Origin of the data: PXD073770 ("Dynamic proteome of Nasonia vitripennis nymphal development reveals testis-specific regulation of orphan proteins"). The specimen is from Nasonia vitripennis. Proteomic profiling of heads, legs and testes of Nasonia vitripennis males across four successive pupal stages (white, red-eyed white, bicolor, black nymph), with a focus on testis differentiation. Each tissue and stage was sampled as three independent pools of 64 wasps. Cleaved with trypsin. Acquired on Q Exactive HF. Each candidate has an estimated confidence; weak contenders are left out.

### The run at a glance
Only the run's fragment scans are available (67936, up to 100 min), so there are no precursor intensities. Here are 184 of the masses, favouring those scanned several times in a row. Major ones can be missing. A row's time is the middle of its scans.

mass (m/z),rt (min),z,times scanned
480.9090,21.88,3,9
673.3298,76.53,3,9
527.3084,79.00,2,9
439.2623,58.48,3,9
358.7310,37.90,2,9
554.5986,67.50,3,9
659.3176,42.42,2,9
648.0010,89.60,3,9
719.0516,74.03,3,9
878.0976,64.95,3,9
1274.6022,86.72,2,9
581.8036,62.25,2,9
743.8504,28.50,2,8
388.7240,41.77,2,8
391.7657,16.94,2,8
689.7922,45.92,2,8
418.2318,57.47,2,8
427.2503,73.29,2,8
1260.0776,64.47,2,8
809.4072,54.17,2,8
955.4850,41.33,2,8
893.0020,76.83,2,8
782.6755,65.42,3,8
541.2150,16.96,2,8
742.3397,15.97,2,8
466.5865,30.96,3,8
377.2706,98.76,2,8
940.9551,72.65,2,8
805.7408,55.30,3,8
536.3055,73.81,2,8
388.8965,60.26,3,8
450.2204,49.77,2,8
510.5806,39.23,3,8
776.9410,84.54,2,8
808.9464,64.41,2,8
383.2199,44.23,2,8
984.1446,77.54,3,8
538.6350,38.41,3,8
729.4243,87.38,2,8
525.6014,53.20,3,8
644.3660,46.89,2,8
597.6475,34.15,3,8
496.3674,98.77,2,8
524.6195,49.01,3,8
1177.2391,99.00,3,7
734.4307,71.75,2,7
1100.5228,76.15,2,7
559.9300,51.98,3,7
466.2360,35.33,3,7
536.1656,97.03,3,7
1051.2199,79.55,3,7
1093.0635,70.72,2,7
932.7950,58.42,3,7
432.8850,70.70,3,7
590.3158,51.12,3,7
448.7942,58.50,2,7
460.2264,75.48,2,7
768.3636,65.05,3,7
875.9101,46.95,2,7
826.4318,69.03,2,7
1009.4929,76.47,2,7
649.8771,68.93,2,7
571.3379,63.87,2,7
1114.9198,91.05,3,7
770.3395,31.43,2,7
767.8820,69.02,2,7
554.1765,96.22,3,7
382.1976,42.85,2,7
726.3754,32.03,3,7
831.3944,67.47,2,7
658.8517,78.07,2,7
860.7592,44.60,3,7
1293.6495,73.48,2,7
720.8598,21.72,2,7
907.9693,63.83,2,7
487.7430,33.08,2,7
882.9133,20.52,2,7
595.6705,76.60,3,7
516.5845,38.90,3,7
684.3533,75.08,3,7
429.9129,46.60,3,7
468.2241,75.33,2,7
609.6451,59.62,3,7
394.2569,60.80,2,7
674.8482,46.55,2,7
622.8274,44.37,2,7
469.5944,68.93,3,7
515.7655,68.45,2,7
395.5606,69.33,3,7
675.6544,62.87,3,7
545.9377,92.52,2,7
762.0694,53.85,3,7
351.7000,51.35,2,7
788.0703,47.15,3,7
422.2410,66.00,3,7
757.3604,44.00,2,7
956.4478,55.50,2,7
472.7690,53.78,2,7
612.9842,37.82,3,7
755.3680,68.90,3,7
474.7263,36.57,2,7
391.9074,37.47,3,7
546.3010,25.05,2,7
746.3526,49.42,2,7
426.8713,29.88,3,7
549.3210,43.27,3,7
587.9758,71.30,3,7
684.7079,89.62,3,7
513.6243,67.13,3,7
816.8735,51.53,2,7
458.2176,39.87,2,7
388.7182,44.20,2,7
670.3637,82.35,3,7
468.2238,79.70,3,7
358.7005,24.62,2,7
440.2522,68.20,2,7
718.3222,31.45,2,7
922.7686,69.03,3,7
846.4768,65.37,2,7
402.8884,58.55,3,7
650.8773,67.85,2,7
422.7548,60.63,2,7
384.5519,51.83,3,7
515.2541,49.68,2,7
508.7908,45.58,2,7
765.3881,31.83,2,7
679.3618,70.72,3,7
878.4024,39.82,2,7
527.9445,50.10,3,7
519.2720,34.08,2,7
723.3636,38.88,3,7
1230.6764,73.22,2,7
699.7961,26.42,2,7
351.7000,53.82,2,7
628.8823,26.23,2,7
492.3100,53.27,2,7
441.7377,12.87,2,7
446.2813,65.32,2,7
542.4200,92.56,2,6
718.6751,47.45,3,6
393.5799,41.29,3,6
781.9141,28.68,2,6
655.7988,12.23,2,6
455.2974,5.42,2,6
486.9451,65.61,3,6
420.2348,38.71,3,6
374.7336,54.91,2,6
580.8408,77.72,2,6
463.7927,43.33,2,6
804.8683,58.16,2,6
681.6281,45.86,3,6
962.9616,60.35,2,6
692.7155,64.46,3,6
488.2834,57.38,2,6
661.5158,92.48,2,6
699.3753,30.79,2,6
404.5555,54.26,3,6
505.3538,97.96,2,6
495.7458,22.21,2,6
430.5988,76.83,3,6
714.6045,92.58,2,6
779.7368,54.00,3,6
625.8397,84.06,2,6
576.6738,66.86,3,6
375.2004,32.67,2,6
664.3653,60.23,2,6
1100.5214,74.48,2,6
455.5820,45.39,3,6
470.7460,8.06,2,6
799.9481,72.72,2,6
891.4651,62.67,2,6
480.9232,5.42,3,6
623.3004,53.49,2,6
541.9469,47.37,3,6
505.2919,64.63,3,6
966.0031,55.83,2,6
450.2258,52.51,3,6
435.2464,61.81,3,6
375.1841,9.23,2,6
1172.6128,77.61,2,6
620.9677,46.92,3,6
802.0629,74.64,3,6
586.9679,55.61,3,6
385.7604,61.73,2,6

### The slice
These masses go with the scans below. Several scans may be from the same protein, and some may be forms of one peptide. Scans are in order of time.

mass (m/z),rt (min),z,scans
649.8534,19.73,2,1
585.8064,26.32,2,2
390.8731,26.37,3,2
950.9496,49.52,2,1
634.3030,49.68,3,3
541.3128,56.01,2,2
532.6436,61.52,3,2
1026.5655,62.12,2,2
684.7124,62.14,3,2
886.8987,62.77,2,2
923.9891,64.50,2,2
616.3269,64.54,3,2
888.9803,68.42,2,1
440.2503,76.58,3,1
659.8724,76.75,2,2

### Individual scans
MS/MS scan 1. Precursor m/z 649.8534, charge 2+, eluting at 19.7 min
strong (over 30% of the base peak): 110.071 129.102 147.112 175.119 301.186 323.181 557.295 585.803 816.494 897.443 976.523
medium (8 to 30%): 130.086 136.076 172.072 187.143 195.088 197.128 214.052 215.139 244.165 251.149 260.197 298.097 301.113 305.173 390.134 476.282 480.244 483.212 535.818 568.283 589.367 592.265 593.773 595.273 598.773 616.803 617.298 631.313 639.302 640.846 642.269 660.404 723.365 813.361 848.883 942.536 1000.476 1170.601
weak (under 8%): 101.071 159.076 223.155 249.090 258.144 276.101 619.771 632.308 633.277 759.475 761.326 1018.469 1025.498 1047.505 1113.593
Labelled peaks: 175.119: y1; 476.282: y4; 589.367: y5; 660.404: y6; 759.475: y7; 816.494: y8; 976.523: y9; 1113.593: y10; 557.295: y10^2; 1170.601: y11; 585.803: y11^2; 323.181: b3; 483.212: b4; 639.302: b6; 305.173: b3-H2O; 640.846: precursor-H2O^2; 187.143: internal TI-CO; 195.088: internal GH; 197.128: internal TI-H2O; 215.139: internal TI; 298.097: internal HC(cam); 110.071: immonium H
Assignment: KGHC(cam)GVAISTIR
How sure: 99%
Competing matches: none
Probably mixed in: NGENYKDGFEK (2+, m/z 650.79): 147.112: y1; 172.072: b2; 301.113: b3; 480.244: y4; 595.273: y5; 723.365: y6; 1000.476: y8

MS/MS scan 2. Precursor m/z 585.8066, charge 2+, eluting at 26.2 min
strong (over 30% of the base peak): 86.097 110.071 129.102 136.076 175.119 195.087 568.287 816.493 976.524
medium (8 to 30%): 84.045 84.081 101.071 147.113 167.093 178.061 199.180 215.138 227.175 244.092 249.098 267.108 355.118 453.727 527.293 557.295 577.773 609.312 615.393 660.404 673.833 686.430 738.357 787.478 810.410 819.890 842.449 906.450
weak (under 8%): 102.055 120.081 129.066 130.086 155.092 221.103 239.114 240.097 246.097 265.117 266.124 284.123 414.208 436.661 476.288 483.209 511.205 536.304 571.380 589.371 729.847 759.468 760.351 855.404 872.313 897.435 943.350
Against scan 1, the neutral mass is about 128.09 Da lighter. Shared peaks include that scan's y1, y5, y6, y7, y8, y9 and y10^2. Shifted by that mass: that scan's b3 to 195.087 (b2 here), b4 to 355.118 (b3 here), b6 to 511.205 (b5 here).
Labelled peaks: 175.119: y1; 589.371: y5; 660.404: y6; 759.468: y7; 816.493: y8; 976.524: y9; 557.295: y10^2; 195.087: b2; 355.118: b3; 511.205: b5; 167.093: a2; 483.209: a5; 215.138: internal TI; 86.097: immonium L/I; 110.071: immonium H
Assignment: GHC(cam)GVAISTIR
How sure: 99%
Competing matches: none

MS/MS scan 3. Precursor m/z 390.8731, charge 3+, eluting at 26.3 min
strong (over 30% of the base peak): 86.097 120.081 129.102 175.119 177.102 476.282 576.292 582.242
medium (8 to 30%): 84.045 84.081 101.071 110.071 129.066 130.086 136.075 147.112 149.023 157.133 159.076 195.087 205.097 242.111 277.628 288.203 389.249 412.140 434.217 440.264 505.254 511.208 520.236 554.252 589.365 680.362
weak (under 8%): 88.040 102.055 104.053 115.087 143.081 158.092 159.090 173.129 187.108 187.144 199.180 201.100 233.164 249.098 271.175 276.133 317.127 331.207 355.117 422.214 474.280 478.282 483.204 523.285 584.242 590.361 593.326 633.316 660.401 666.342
The same neutral mass as scan 2, in a different charge state and at about the same time. Shared peaks include that scan's b2, b3, b5, y1, y5 and y6.
Labelled peaks: 175.119: y1; 288.203: y2; 389.249: y3; 476.282: y4; 589.365: y5; 660.401: y6; 195.087: b2; 355.117: b3; 412.140: b4; 511.208: b5; 582.242: b6; 158.092: y1-NH3; 271.175: y2-NH3; 554.252: a6; 317.127: internal C(cam)GV; 86.097: immonium L/I; 110.071: immonium H
Assignment: GHC(cam)GVAISTIR
How sure: 99%
Competing matches: none

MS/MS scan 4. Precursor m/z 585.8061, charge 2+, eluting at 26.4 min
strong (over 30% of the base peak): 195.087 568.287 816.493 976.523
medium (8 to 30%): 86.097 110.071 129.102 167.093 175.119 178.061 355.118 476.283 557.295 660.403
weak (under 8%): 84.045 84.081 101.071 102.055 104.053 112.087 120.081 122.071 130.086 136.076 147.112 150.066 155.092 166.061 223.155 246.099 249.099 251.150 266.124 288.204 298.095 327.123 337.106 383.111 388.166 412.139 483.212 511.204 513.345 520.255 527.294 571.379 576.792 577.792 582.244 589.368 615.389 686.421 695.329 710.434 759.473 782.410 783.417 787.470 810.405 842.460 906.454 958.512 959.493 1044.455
The same neutral mass as scan 3, in a different charge state and at about the same time. Shared peaks include that scan's b4, b5, b6, y1, y2, y4, y5 and y6.
Labelled peaks: 175.119: y1; 288.204: y2; 476.283: y4; 589.368: y5; 660.403: y6; 759.473: y7; 816.493: y8; 976.523: y9; 557.295: y10^2; 195.087: b2; 355.118: b3; 412.139: b4; 511.204: b5; 582.244: b6; 695.329: b7; 958.512: y9-H2O; 959.493: y9-NH3; 337.106: b3-H2O; 167.093: a2; 327.123: a3; 483.212: a5; 298.095: internal HC(cam); 388.166: internal C(cam)GVA; 86.097: immonium L/I; 110.071: immonium H; 112.087: immonium R-NH3
Assignment: GHC(cam)GVAISTIR
How sure: 99%
Competing matches: none

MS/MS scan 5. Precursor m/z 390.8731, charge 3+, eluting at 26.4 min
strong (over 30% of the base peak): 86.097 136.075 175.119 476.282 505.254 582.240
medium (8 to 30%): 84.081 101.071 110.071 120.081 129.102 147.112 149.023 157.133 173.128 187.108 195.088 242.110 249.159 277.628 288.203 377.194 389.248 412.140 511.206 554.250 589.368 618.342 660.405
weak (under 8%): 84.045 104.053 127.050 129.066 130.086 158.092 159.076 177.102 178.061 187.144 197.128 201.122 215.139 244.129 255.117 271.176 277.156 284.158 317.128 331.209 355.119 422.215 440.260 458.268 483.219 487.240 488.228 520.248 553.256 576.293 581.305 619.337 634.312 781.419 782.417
Same precursor as scan 3 and at about the same time. The peaks in common include scan 3's b5, b6, y1, y2, y3, y4, y5 and y6.
Labelled peaks: 175.119: y1; 288.203: y2; 389.248: y3; 476.282: y4; 589.368: y5; 660.405: y6; 195.088: b2; 355.119: b3; 178.061: b3^2; 412.140: b4; 511.206: b5; 582.240: b6; 158.092: y1-NH3; 271.176: y2-NH3; 458.268: y4-H2O; 554.250: a6; 173.128: internal IS-CO; 187.144: internal TI-CO; 197.128: internal TI-H2O; 201.122: internal IS; 215.139: internal TI; 317.128: internal C(cam)GV; 86.097: immonium L/I; 110.071: immonium H
Assignment: GHC(cam)GVAISTIR
How sure: 99%
Competing matches: none

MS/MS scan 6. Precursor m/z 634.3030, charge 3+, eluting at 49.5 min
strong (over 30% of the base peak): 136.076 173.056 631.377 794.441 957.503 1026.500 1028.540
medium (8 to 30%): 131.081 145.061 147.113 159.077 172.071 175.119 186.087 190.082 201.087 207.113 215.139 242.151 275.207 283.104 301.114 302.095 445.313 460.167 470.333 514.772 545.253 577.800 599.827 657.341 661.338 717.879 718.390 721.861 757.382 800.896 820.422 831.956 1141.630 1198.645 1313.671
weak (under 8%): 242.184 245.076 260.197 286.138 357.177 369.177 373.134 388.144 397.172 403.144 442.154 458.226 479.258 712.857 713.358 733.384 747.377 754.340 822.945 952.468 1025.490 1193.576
Labelled peaks: 147.113: y1; 275.207: y2; 445.313: y4; 631.377: y6; 794.441: y7; 957.503: y8; 479.258: y8^2; 1028.540: y9; 514.772: y9^2; 1141.630: y10; 1198.645: y11; 599.827: y11^2; 1313.671: y12; 657.341: y12^2; 721.861: y13^2; 757.382: y14^2; 800.896: y15^2; 173.056: b2; 301.114: b3; 388.144: b4; 712.857: y13-H2O^2; 283.104: b3-H2O; 442.154: b5-NH3; 145.061: a2; 131.081: internal SA-CO; 159.077: internal SA; 186.087: internal GQ; 201.087: internal AE; 242.151: internal GIA; 242.184: internal LK; 245.076: internal ED; 286.138: internal DGI; 302.095: internal EDG; 357.177: internal DGIA; 373.134: internal AEDG; 403.144: internal SAED; 136.076: immonium Y; 713.358: y13-H2O^2 M+1
Assignment: DGQSAEDGIAYYGEGLKK
How sure: 99%
Competing matches: none

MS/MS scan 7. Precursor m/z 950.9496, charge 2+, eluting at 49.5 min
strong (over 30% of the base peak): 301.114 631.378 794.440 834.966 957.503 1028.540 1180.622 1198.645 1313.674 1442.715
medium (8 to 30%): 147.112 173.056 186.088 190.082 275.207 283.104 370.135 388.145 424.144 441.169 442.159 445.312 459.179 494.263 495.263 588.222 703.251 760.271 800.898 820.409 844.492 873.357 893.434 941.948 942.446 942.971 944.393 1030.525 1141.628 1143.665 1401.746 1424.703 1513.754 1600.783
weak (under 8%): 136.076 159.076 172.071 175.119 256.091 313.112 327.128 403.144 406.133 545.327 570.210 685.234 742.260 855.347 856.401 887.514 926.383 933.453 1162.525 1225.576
The same neutral mass as scan 6, in a different charge state and at about the same time. Shared peaks include that scan's y6, y7, y8, y9, y10, y11, y12 and y15^2.
Labelled peaks: 147.112: y1; 275.207: y2; 445.312: y4; 631.378: y6; 794.440: y7; 957.503: y8; 1028.540: y9; 1141.628: y10; 1198.645: y11; 1313.674: y12; 1442.715: y13; 1513.754: y14; 1600.783: y15; 800.898: y15^2; 893.434: y17^2; 173.056: b2; 301.114: b3; 388.145: b4; 459.179: b5; 588.222: b6; 703.251: b7; 760.271: b8; 873.357: b9; 944.393: b10; 1424.703: y13-H2O; 283.104: b3-H2O; 370.135: b4-H2O; 441.169: b5-H2O; 442.159: b5-NH3; 570.210: b6-H2O; 685.234: b7-H2O; 742.260: b8-H2O; 855.347: b9-H2O; 926.383: b10-H2O; 941.948: precursor-H2O^2; 159.076: internal SA; 186.088: internal GQ; 403.144: internal SAED; 136.076: immonium Y; 942.446: precursor-H2O^2 M+1
Assignment: DGQSAEDGIAYYGEGLKK
How sure: 99%
Competing matches: none

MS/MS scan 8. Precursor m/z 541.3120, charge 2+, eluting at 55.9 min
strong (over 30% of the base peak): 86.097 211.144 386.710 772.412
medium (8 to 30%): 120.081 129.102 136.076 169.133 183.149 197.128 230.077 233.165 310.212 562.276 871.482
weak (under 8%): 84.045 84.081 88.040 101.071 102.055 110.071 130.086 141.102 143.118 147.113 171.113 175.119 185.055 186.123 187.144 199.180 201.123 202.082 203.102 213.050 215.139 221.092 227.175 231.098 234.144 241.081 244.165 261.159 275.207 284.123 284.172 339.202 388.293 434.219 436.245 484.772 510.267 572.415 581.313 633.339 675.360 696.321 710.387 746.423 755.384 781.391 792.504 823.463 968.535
Labelled peaks: 175.119: y1; 434.219: y3; 562.276: y4; 675.360: y5; 772.412: y6; 386.710: y6^2; 871.482: y7; 436.245: y7^2; 968.535: y8; 484.772: y8^2; 211.144: b2; 310.212: b3; 755.384: y6-NH3; 183.149: a2; 169.133: internal PV-CO; 197.128: internal PV; 339.202: internal PLQ; 84.045: immonium Q-NH3; 86.097: immonium L/I; 101.071: immonium Q
Assignment: LPVPLQVC(cam)R
How sure: 99%
Competing matches: none

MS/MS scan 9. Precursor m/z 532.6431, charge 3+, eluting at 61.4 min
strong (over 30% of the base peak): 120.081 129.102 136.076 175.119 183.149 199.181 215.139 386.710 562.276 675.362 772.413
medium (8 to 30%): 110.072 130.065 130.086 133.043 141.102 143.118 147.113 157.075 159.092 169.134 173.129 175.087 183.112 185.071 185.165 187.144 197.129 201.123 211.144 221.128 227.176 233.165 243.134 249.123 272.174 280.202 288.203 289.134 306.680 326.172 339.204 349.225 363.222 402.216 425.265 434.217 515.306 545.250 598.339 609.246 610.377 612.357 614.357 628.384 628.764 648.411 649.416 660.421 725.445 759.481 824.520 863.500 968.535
Relative to scan 8, the neutral mass is about 514.30 Da heavier. Shared peaks include that scan's y1, y3, y4, y5, y6, y6^2 and y8.
Labelled peaks: 175.119: y1; 434.217: y3; 562.276: y4; 675.362: y5; 772.413: y6; 386.710: y6^2; 968.535: y8; 227.176: b2; 515.306: b4; 628.384: b5; 363.222: b6^2; 545.250: y4-NH3; 610.377: b5-H2O; 199.181: a2; 339.204: internal PLQ; 402.216: internal LC(cam)K; 133.043: immonium C(cam)
Assignment: ILC(cam)KLPVPLQVC(cam)R
How sure: 99%
Competing matches: none

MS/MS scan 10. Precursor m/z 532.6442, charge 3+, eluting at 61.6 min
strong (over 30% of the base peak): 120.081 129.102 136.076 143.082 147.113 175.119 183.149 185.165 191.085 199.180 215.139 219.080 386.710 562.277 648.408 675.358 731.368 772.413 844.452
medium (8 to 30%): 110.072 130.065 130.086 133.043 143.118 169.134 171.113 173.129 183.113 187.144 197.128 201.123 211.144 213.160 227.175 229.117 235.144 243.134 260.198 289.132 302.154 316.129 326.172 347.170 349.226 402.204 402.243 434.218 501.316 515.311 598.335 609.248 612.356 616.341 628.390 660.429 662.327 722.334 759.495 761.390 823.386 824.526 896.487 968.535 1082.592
The same precursor as scan 9 and at about the same time. Recurring here: that scan's b5, y1, y3, y4, y5, y6, y6^2 and y8.
Labelled peaks: 175.119: y1; 434.218: y3; 562.277: y4; 675.358: y5; 772.413: y6; 386.710: y6^2; 968.535: y8; 227.175: b2; 628.390: b5; 199.180: a2; 133.043: immonium C(cam)
Assignment: ILC(cam)KLPVPLQVC(cam)R
How sure: 99%
Competing matches: none

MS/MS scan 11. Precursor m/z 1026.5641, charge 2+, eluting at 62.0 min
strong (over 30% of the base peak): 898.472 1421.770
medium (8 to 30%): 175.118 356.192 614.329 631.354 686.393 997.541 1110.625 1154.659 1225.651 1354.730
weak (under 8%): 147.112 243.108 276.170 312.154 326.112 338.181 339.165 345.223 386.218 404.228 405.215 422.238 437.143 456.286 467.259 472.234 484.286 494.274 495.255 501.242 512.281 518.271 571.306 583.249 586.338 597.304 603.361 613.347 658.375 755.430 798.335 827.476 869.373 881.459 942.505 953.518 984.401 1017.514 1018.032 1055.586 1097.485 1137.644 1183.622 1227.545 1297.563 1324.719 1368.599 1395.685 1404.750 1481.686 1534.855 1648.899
Labelled peaks: 175.118: y1; 345.223: y3; 686.393: y6; 898.472: y8; 997.541: y9; 1110.625: y10; 1225.651: y11; 1324.719: y12; 1421.770: y13; 1534.855: y14; 1648.899: y15; 276.170: b2; 404.228: b3; 518.271: b4; 631.354: b5; 827.476: b7; 942.505: b8; 1055.586: b9; 1154.659: b10; 1404.750: y13-NH3; 386.218: b3-H2O; 501.242: b4-NH3; 613.347: b5-H2O; 614.329: b5-NH3; 603.361: a5; 243.108: internal QN; 312.154: internal PVD; 356.192: internal QNL; 484.286: internal KQNL
Assignment: FKQNLPVDIVPDNQVAVR
How sure: 99%
Competing matches: none

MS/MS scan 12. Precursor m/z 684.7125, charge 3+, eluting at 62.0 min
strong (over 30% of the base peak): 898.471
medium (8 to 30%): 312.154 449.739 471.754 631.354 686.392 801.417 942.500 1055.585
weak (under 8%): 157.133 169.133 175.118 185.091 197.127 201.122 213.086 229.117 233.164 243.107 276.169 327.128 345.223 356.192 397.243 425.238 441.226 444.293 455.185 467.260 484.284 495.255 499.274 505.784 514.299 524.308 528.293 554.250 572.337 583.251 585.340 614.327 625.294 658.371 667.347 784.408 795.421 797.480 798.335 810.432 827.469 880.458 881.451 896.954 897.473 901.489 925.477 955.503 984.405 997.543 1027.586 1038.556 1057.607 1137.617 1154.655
The same neutral mass as scan 11, in a different charge state and at about the same time. The peaks in common include scan 11's b8, b9, b10, y1, y3, y6, y8 and y9.
Labelled peaks: 175.118: y1; 345.223: y3; 444.293: y4; 686.392: y6; 801.417: y7; 898.471: y8; 449.739: y8^2; 997.543: y9; 499.274: y9^2; 276.169: b2; 631.354: b5; 827.469: b7; 942.500: b8; 471.754: b8^2; 1055.585: b9; 528.293: b9^2; 1154.655: b10; 880.458: y8-H2O; 881.451: y8-NH3; 441.226: y8-NH3^2; 614.327: b5-NH3; 356.192: b6-NH3^2; 925.477: b8-NH3; 1038.556: b9-NH3; 1137.617: b10-NH3; 1027.586: a9; 169.133: internal PV-CO; 185.091: internal PD-CO; 197.127: internal PV; 201.122: internal DI-CO; 213.086: internal PD; 229.117: internal DI; 243.107: internal QN; 312.154: internal PVD; 327.128: internal PDN; 425.238: internal LPVD; 455.185: internal PDNQ; 484.284: internal KQNL; 524.308: internal PVDIV; 625.294: internal PDNQVA
Assignment: FKQNLPVDIVPDNQVAVR
How sure: 99%
Competing matches: none

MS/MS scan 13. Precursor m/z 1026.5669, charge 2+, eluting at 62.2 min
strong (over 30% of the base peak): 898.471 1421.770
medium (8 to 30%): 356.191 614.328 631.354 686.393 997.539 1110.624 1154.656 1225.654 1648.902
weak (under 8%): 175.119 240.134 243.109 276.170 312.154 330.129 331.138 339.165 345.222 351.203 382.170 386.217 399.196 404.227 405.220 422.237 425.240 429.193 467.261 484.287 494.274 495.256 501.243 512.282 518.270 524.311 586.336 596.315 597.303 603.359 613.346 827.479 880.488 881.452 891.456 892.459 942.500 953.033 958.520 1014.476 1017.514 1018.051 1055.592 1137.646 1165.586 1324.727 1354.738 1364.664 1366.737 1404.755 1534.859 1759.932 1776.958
The same neutral mass as scan 12, in a different charge state and at about the same time. The peaks in common include that scan's b8, b9, b10, y1, y3, y6, y8 and y9.
Labelled peaks: 175.119: y1; 345.222: y3; 686.393: y6; 898.471: y8; 997.539: y9; 1110.624: y10; 1225.654: y11; 1324.727: y12; 1421.770: y13; 1534.859: y14; 1648.902: y15; 1776.958: y16; 953.033: y17^2; 276.170: b2; 404.227: b3; 518.270: b4; 631.354: b5; 827.479: b7; 942.500: b8; 1055.592: b9; 1154.656: b10; 1366.737: b12; 881.452: y8-NH3; 1404.755: y13-NH3; 1759.932: y16-NH3; 386.217: b3-H2O; 501.243: b4-NH3; 613.346: b5-H2O; 614.328: b5-NH3; 603.359: a5; 1018.051: precursor-NH3^2; 243.109: internal QN; 312.154: internal PVD; 356.191: internal QNL; 425.240: internal LPVD; 484.287: internal KQNL; 524.311: internal PVDIV
Assignment: FKQNLPVDIVPDNQVAVR
How sure: 99%
Competing matches: none

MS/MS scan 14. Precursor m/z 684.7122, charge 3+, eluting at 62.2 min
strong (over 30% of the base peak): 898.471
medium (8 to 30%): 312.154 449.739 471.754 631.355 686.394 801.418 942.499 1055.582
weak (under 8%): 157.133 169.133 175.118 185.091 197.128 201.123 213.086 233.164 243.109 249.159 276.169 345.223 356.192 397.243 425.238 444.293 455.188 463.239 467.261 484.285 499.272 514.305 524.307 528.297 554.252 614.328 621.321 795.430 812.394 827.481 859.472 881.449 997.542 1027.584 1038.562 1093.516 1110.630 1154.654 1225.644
The same precursor as scan 12 and at about the same time. Recurring here: scan 12's y3, y4, y6, y7, y8, y8^2, y9 and y9^2.
Labelled peaks: 175.118: y1; 345.223: y3; 444.293: y4; 686.394: y6; 801.418: y7; 898.471: y8; 449.739: y8^2; 997.542: y9; 499.272: y9^2; 1110.630: y10; 1225.644: y11; 276.169: b2; 631.355: b5; 827.481: b7; 942.499: b8; 471.754: b8^2; 1055.582: b9; 528.297: b9^2; 1154.654: b10; 881.449: y8-NH3; 614.328: b5-NH3; 356.192: b6-NH3^2; 463.239: b8-NH3^2; 1038.562: b9-NH3; 1027.584: a9; 169.133: internal PV-CO; 185.091: internal PD-CO; 197.128: internal PV; 213.086: internal PD; 243.109: internal QN; 312.154: internal PVD; 425.238: internal LPVD; 455.188: internal PDNQ; 484.285: internal KQNL; 524.307: internal PVDIV; 554.252: internal PDNQV
Assignment: FKQNLPVDIVPDNQVAVR
How sure: 99%
Competing matches: none

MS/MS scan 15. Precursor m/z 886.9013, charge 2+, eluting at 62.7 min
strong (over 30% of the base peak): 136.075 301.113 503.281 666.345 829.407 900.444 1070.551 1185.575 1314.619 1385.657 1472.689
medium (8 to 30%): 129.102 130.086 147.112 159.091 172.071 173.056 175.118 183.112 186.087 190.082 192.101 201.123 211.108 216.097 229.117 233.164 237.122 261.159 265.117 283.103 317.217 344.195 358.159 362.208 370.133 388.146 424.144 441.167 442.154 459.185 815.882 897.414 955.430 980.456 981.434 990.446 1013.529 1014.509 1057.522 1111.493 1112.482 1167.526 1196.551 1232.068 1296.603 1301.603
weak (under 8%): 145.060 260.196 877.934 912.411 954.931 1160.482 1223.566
Relative to scan 7, the neutral mass is about 128.10 Da lighter. The peaks in common include scan 7's b2, b3, b4, b5 and y1. Moved by the same mass: scan 7's y4 to 317.217 (y3 here), y6 to 503.281 (y5 here), y7 to 666.345 (y6 here), y8 to 829.407 (y7 here), y9 to 900.444 (y8 here).
Labelled peaks: 147.112: y1; 260.196: y2; 317.217: y3; 503.281: y5; 666.345: y6; 829.407: y7; 900.444: y8; 1013.529: y9; 1070.551: y10; 1185.575: y11; 1314.619: y12; 1385.657: y13; 1472.689: y14; 173.056: b2; 301.113: b3; 388.146: b4; 459.185: b5; 129.102: y1-H2O; 130.086: y1-NH3; 1296.603: y12-H2O; 283.103: b3-H2O; 370.133: b4-H2O; 441.167: b5-H2O; 442.154: b5-NH3; 145.060: a2; 186.087: internal GQ; 216.097: internal QS; 136.075: immonium Y
Assignment: DGQSAEDGIAYYGEGLK
How sure: 99%
Competing matches: none

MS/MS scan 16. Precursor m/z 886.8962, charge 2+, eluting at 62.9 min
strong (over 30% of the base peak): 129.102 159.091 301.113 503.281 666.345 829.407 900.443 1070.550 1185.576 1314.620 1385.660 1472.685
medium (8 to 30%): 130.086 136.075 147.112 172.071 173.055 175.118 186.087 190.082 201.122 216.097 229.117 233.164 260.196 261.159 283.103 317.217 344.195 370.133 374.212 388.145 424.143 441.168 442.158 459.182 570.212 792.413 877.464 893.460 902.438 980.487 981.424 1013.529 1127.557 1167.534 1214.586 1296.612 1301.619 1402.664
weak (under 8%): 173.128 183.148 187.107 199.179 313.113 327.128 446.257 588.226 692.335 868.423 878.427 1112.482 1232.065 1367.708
Same precursor as scan 15 and at about the same time. Recurring here: scan 15's y7, y8, y9, y10, y11, y12, y13 and y14.
Labelled peaks: 147.112: y1; 260.196: y2; 317.217: y3; 446.257: y4; 503.281: y5; 666.345: y6; 829.407: y7; 900.443: y8; 1013.529: y9; 1070.550: y10; 1185.576: y11; 1314.620: y12; 1385.660: y13; 1472.685: y14; 173.055: b2; 301.113: b3; 388.145: b4; 459.182: b5; 588.226: b6; 129.102: y1-H2O; 130.086: y1-NH3; 1296.612: y12-H2O; 283.103: b3-H2O; 370.133: b4-H2O; 441.168: b5-H2O; 442.158: b5-NH3; 570.212: b6-H2O; 186.087: internal GQ; 216.097: internal QS; 136.075: immonium Y
Assignment: DGQSAEDGIAYYGEGLK
How sure: 90%
Competing matches: none

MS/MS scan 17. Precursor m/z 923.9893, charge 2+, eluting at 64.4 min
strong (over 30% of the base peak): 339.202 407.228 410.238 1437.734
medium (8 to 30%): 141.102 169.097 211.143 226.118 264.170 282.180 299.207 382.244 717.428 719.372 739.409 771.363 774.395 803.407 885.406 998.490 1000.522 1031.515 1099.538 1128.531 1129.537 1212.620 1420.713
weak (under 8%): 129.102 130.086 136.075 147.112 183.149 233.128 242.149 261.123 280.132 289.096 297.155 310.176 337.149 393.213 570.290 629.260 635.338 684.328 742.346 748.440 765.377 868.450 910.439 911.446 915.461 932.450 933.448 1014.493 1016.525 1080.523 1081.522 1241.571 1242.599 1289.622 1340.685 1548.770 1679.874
Labelled peaks: 147.112: y1; 310.176: y2; 407.228: y3; 570.290: y4; 684.328: y5; 771.363: y6; 885.406: y7; 998.490: y8; 1099.538: y9; 1212.620: y10; 1340.685: y11; 1437.734: y12; 719.372: y12^2; 169.097: b2; 282.180: b3; 410.238: b4; 748.440: b7; 129.102: y1-H2O; 130.086: y1-NH3; 1081.522: y9-H2O; 1420.713: y12-NH3; 1548.770: y13-NH3; 774.395: y13-H2O^2; 264.170: b3-H2O; 393.213: b4-NH3; 141.102: a2; 382.244: a4; 183.149: internal PL-CO; 211.143: internal PL; 226.118: internal QP; 233.128: internal YP-CO; 242.149: internal LQ; 261.123: internal YP; 339.202: internal PLQ; 136.075: immonium Y
Assignment: APLQPQLTLNSNYPYK
How sure: 99%
Competing matches: none
Probably mixed in: AYHEQLSVAEITNAC(cam)FEPANQM(ox)VK (3+, m/z 922.77): 742.346: b6; 803.407: y7; 932.450: y8; 1128.531: b10

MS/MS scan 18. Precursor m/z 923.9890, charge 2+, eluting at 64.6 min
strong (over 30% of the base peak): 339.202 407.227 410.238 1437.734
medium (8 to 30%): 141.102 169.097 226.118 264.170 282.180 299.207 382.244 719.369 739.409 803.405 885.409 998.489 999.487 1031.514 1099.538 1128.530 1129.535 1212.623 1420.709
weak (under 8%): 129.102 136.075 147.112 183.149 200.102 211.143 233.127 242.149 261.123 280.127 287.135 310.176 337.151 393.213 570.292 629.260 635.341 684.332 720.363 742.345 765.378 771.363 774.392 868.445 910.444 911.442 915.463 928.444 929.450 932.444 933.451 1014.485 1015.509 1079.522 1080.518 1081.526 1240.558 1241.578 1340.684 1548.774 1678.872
The same precursor as scan 17 and at about the same time. The peaks in common include scan 17's y6, y7, y8, y9, y10, y11, y12 and y12^2.
Labelled peaks: 147.112: y1; 310.176: y2; 407.227: y3; 570.292: y4; 684.332: y5; 771.363: y6; 885.409: y7; 998.489: y8; 1099.538: y9; 1212.623: y10; 1340.684: y11; 1437.734: y12; 719.369: y12^2; 1678.872: y14; 169.097: b2; 282.180: b3; 410.238: b4; 129.102: y1-H2O; 1081.526: y9-H2O; 1420.709: y12-NH3; 1548.774: y13-NH3; 774.392: y13-H2O^2; 264.170: b3-H2O; 393.213: b4-NH3; 141.102: a2; 382.244: a4; 183.149: internal PL-CO; 211.143: internal PL; 226.118: internal QP; 233.127: internal YP-CO; 242.149: internal LQ; 261.123: internal YP; 339.202: internal PLQ; 136.075: immonium Y
Assignment: APLQPQLTLNSNYPYK
How sure: 99%
Competing matches: none
Probably mixed in: AYHEQLSVAEITNAC(cam)FEPANQM(ox)VK (3+, m/z 922.77): 742.345: b6; 803.405: y7; 928.444: b8; 932.444: y8; 999.487: b9; 1079.522: y9; 1128.530: b10

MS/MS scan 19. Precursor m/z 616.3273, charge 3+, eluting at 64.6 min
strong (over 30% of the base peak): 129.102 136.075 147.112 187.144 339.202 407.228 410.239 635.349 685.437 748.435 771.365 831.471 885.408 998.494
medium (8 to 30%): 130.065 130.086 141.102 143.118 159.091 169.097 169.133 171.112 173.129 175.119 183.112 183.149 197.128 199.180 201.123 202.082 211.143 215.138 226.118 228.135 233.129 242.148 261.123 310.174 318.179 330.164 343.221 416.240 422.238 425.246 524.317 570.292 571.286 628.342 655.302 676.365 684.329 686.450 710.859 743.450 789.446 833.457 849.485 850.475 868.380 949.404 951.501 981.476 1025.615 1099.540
The same neutral mass as scan 18, at another charge and at about the same time. Shared peaks include that scan's y2, y3, y4, y5, y6, y7, y8 and y9.
Labelled peaks: 147.112: y1; 310.174: y2; 407.228: y3; 570.292: y4; 684.329: y5; 771.365: y6; 885.408: y7; 998.494: y8; 1099.540: y9; 169.097: b2; 410.239: b4; 635.349: b6; 748.435: b7; 849.485: b8; 129.102: y1-H2O; 130.086: y1-NH3; 868.380: y7-NH3; 710.859: y12-NH3^2; 831.471: b8-H2O; 141.102: a2; 183.149: internal PL-CO; 187.144: internal LT-CO; 197.128: internal LT-H2O; 202.082: internal NS; 211.143: internal PL; 215.138: internal LT; 226.118: internal QP; 228.135: internal LN; 233.129: internal YP-CO; 242.148: internal LQ; 261.123: internal YP; 339.202: internal PLQ; 136.075: immonium Y
Assignment: APLQPQLTLNSNYPYK
How sure: 99%
Competing matches: none

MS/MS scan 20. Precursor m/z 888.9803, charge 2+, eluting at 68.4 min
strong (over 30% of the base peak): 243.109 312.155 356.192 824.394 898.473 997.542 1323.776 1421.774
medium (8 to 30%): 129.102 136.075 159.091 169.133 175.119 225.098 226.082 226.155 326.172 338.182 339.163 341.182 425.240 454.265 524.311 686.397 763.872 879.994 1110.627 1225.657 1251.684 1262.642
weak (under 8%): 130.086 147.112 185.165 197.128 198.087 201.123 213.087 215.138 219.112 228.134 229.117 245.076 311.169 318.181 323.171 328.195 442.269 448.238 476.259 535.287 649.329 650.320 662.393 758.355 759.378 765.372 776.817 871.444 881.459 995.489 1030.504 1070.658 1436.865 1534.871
Relative to scan 11, this peptide measures about 275.17 Da lighter. Shared peaks include scan 11's y1, y6, y8, y9, y10, y11 and y13. Shifted by that mass: that scan's b4 to 243.109 (b2 here), b5 to 356.192 (b3 here).
Labelled peaks: 175.119: y1; 686.397: y6; 898.473: y8; 997.542: y9; 1110.627: y10; 1225.657: y11; 1421.774: y13; 243.109: b2; 356.192: b3; 225.098: b2-H2O; 226.082: b2-NH3; 338.182: b3-H2O; 339.163: b3-NH3; 535.287: b5-NH3; 649.329: b6-H2O; 650.320: b6-NH3; 328.195: a3; 169.133: internal PV-CO; 197.128: internal PV; 201.123: internal DI-CO; 213.087: internal PD; 228.134: internal NL; 229.117: internal DI; 312.155: internal PVD; 425.240: internal LPVD; 524.311: internal PVDIV
Assignment: QNLPVDIVPDNQVAVR
How sure: 99%
Competing matches: none

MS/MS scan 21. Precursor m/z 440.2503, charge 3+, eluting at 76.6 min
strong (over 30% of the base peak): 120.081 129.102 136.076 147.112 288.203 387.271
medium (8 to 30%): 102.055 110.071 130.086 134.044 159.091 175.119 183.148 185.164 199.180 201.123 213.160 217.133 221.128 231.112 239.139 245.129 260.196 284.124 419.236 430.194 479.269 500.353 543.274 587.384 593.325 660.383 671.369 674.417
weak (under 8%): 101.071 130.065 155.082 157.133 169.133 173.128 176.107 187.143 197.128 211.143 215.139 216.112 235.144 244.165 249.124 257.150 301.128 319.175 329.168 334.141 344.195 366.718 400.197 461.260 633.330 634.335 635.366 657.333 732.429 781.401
Labelled peaks: 175.119: y1; 288.203: y2; 387.271: y3; 500.353: y4; 587.384: y5; 674.417: y6; 479.269: y9^2; 249.124: b2; 231.112: b2-H2O; 344.195: b3-H2O; 221.128: a2; 284.124: internal PGE; 102.055: immonium E; 120.081: immonium F
Assignment: FTIPGESSLVLR
How sure: 99%
Competing matches: none

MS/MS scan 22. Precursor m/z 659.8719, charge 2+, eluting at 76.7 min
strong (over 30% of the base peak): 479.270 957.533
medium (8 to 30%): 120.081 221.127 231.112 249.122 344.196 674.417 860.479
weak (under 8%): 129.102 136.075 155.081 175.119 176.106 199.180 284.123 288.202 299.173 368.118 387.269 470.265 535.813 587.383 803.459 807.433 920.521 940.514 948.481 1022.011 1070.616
The same neutral mass as scan 21, at another charge and at about the same time. The peaks in common include that scan's b2, y1, y2, y3, y5, y6 and y9^2.
Labelled peaks: 175.119: y1; 288.202: y2; 387.269: y3; 587.383: y5; 674.417: y6; 803.459: y7; 860.479: y8; 957.533: y9; 479.270: y9^2; 1070.616: y10; 535.813: y10^2; 249.122: b2; 940.514: y9-NH3; 470.265: y9-H2O^2; 231.112: b2-H2O; 344.196: b3-H2O; 221.127: a2; 155.081: internal PG; 284.123: internal PGE; 120.081: immonium F
Assignment: FTIPGESSLVLR
How sure: 99%
Competing matches: none

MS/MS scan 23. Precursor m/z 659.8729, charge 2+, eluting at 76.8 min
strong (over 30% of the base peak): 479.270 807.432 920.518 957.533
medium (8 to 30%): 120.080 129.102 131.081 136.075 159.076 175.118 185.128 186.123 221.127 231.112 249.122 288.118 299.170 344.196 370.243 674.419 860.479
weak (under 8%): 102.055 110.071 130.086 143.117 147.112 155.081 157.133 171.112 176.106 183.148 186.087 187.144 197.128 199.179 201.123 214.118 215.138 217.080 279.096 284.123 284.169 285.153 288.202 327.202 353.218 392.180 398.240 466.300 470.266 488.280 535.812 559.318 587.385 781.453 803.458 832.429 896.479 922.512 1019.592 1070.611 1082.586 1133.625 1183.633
The same precursor as scan 22 and at about the same time. Recurring here: scan 22's y5, y6, y7, y8, y9, y9^2, y10 and y10^2.
Labelled peaks: 175.118: y1; 288.202: y2; 587.385: y5; 674.419: y6; 803.458: y7; 860.479: y8; 957.533: y9; 479.270: y9^2; 1070.611: y10; 535.812: y10^2; 249.122: b2; 370.243: y3-NH3; 470.266: y9-H2O^2; 231.112: b2-H2O; 344.196: b3-H2O; 221.127: a2; 155.081: internal PG; 187.144: internal TI-CO; 197.128: internal TI-H2O; 201.123: internal SL; 215.138: internal TI; 217.080: internal ES; 284.123: internal PGE; 102.055: immonium E; 120.080: immonium F
Assignment: FTIPGESSLVLR
How sure: 99%
Competing matches: none
Probably mixed in: SAEIYDITSVDGLDVIHK (3+, m/z 659.01): 147.112: y1; 159.076: b2; 284.169: y2; 288.118: b3; 781.453: y7; 896.479: y8; 1082.586: y10; 1183.633: y11

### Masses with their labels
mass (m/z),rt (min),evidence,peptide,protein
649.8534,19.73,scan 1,KGHC(cam)GVAISTIR,Fasciclin-3 (A0A7M7QMX3)
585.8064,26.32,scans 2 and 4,GHC(cam)GVAISTIR,Fasciclin-3 (A0A7M7QMX3)
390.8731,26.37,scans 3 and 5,GHC(cam)GVAISTIR,Fasciclin-3 (A0A7M7QMX3)
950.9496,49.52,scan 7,DGQSAEDGIAYYGEGLKK,Fasciclin-3 (A0A7M7QMX3)
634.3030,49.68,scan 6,DGQSAEDGIAYYGEGLKK,Fasciclin-3 (A0A7M7QMX3)
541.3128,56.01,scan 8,LPVPLQVC(cam)R,Fasciclin-3 (A0A7M7QMX3)
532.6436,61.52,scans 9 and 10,ILC(cam)KLPVPLQVC(cam)R,Fasciclin-3 (A0A7M7QMX3)
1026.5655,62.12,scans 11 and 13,FKQNLPVDIVPDNQVAVR,Fasciclin-3 (A0A7M7QMX3)
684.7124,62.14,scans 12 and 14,FKQNLPVDIVPDNQVAVR,Fasciclin-3 (A0A7M7QMX3)
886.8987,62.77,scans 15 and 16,DGQSAEDGIAYYGEGLK,Fasciclin-3 (A0A7M7QMX3)
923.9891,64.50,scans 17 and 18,APLQPQLTLNSNYPYK,Fasciclin-3 (A0A7M7QMX3)
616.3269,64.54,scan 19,APLQPQLTLNSNYPYK,Fasciclin-3 (A0A7M7QMX3)
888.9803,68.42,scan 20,QNLPVDIVPDNQVAVR,Fasciclin-3 (A0A7M7QMX3)
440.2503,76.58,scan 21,FTIPGESSLVLR,Fasciclin-3 (A0A7M7QMX3)
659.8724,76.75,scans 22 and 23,FTIPGESSLVLR,Fasciclin-3 (A0A7M7QMX3)

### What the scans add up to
- Scans 1, 2, 3, 4, 5, 6, 7, 8, 9, 10, 11, 12, 13, 14, 15, 16, 17, 18, 19, 20, 21, 22 and 23: 10 peptides of Fasciclin-3 (A0A7M7QMX3). These scans cover residues 27-44, 51-104 and 135-150 of its 538 residues.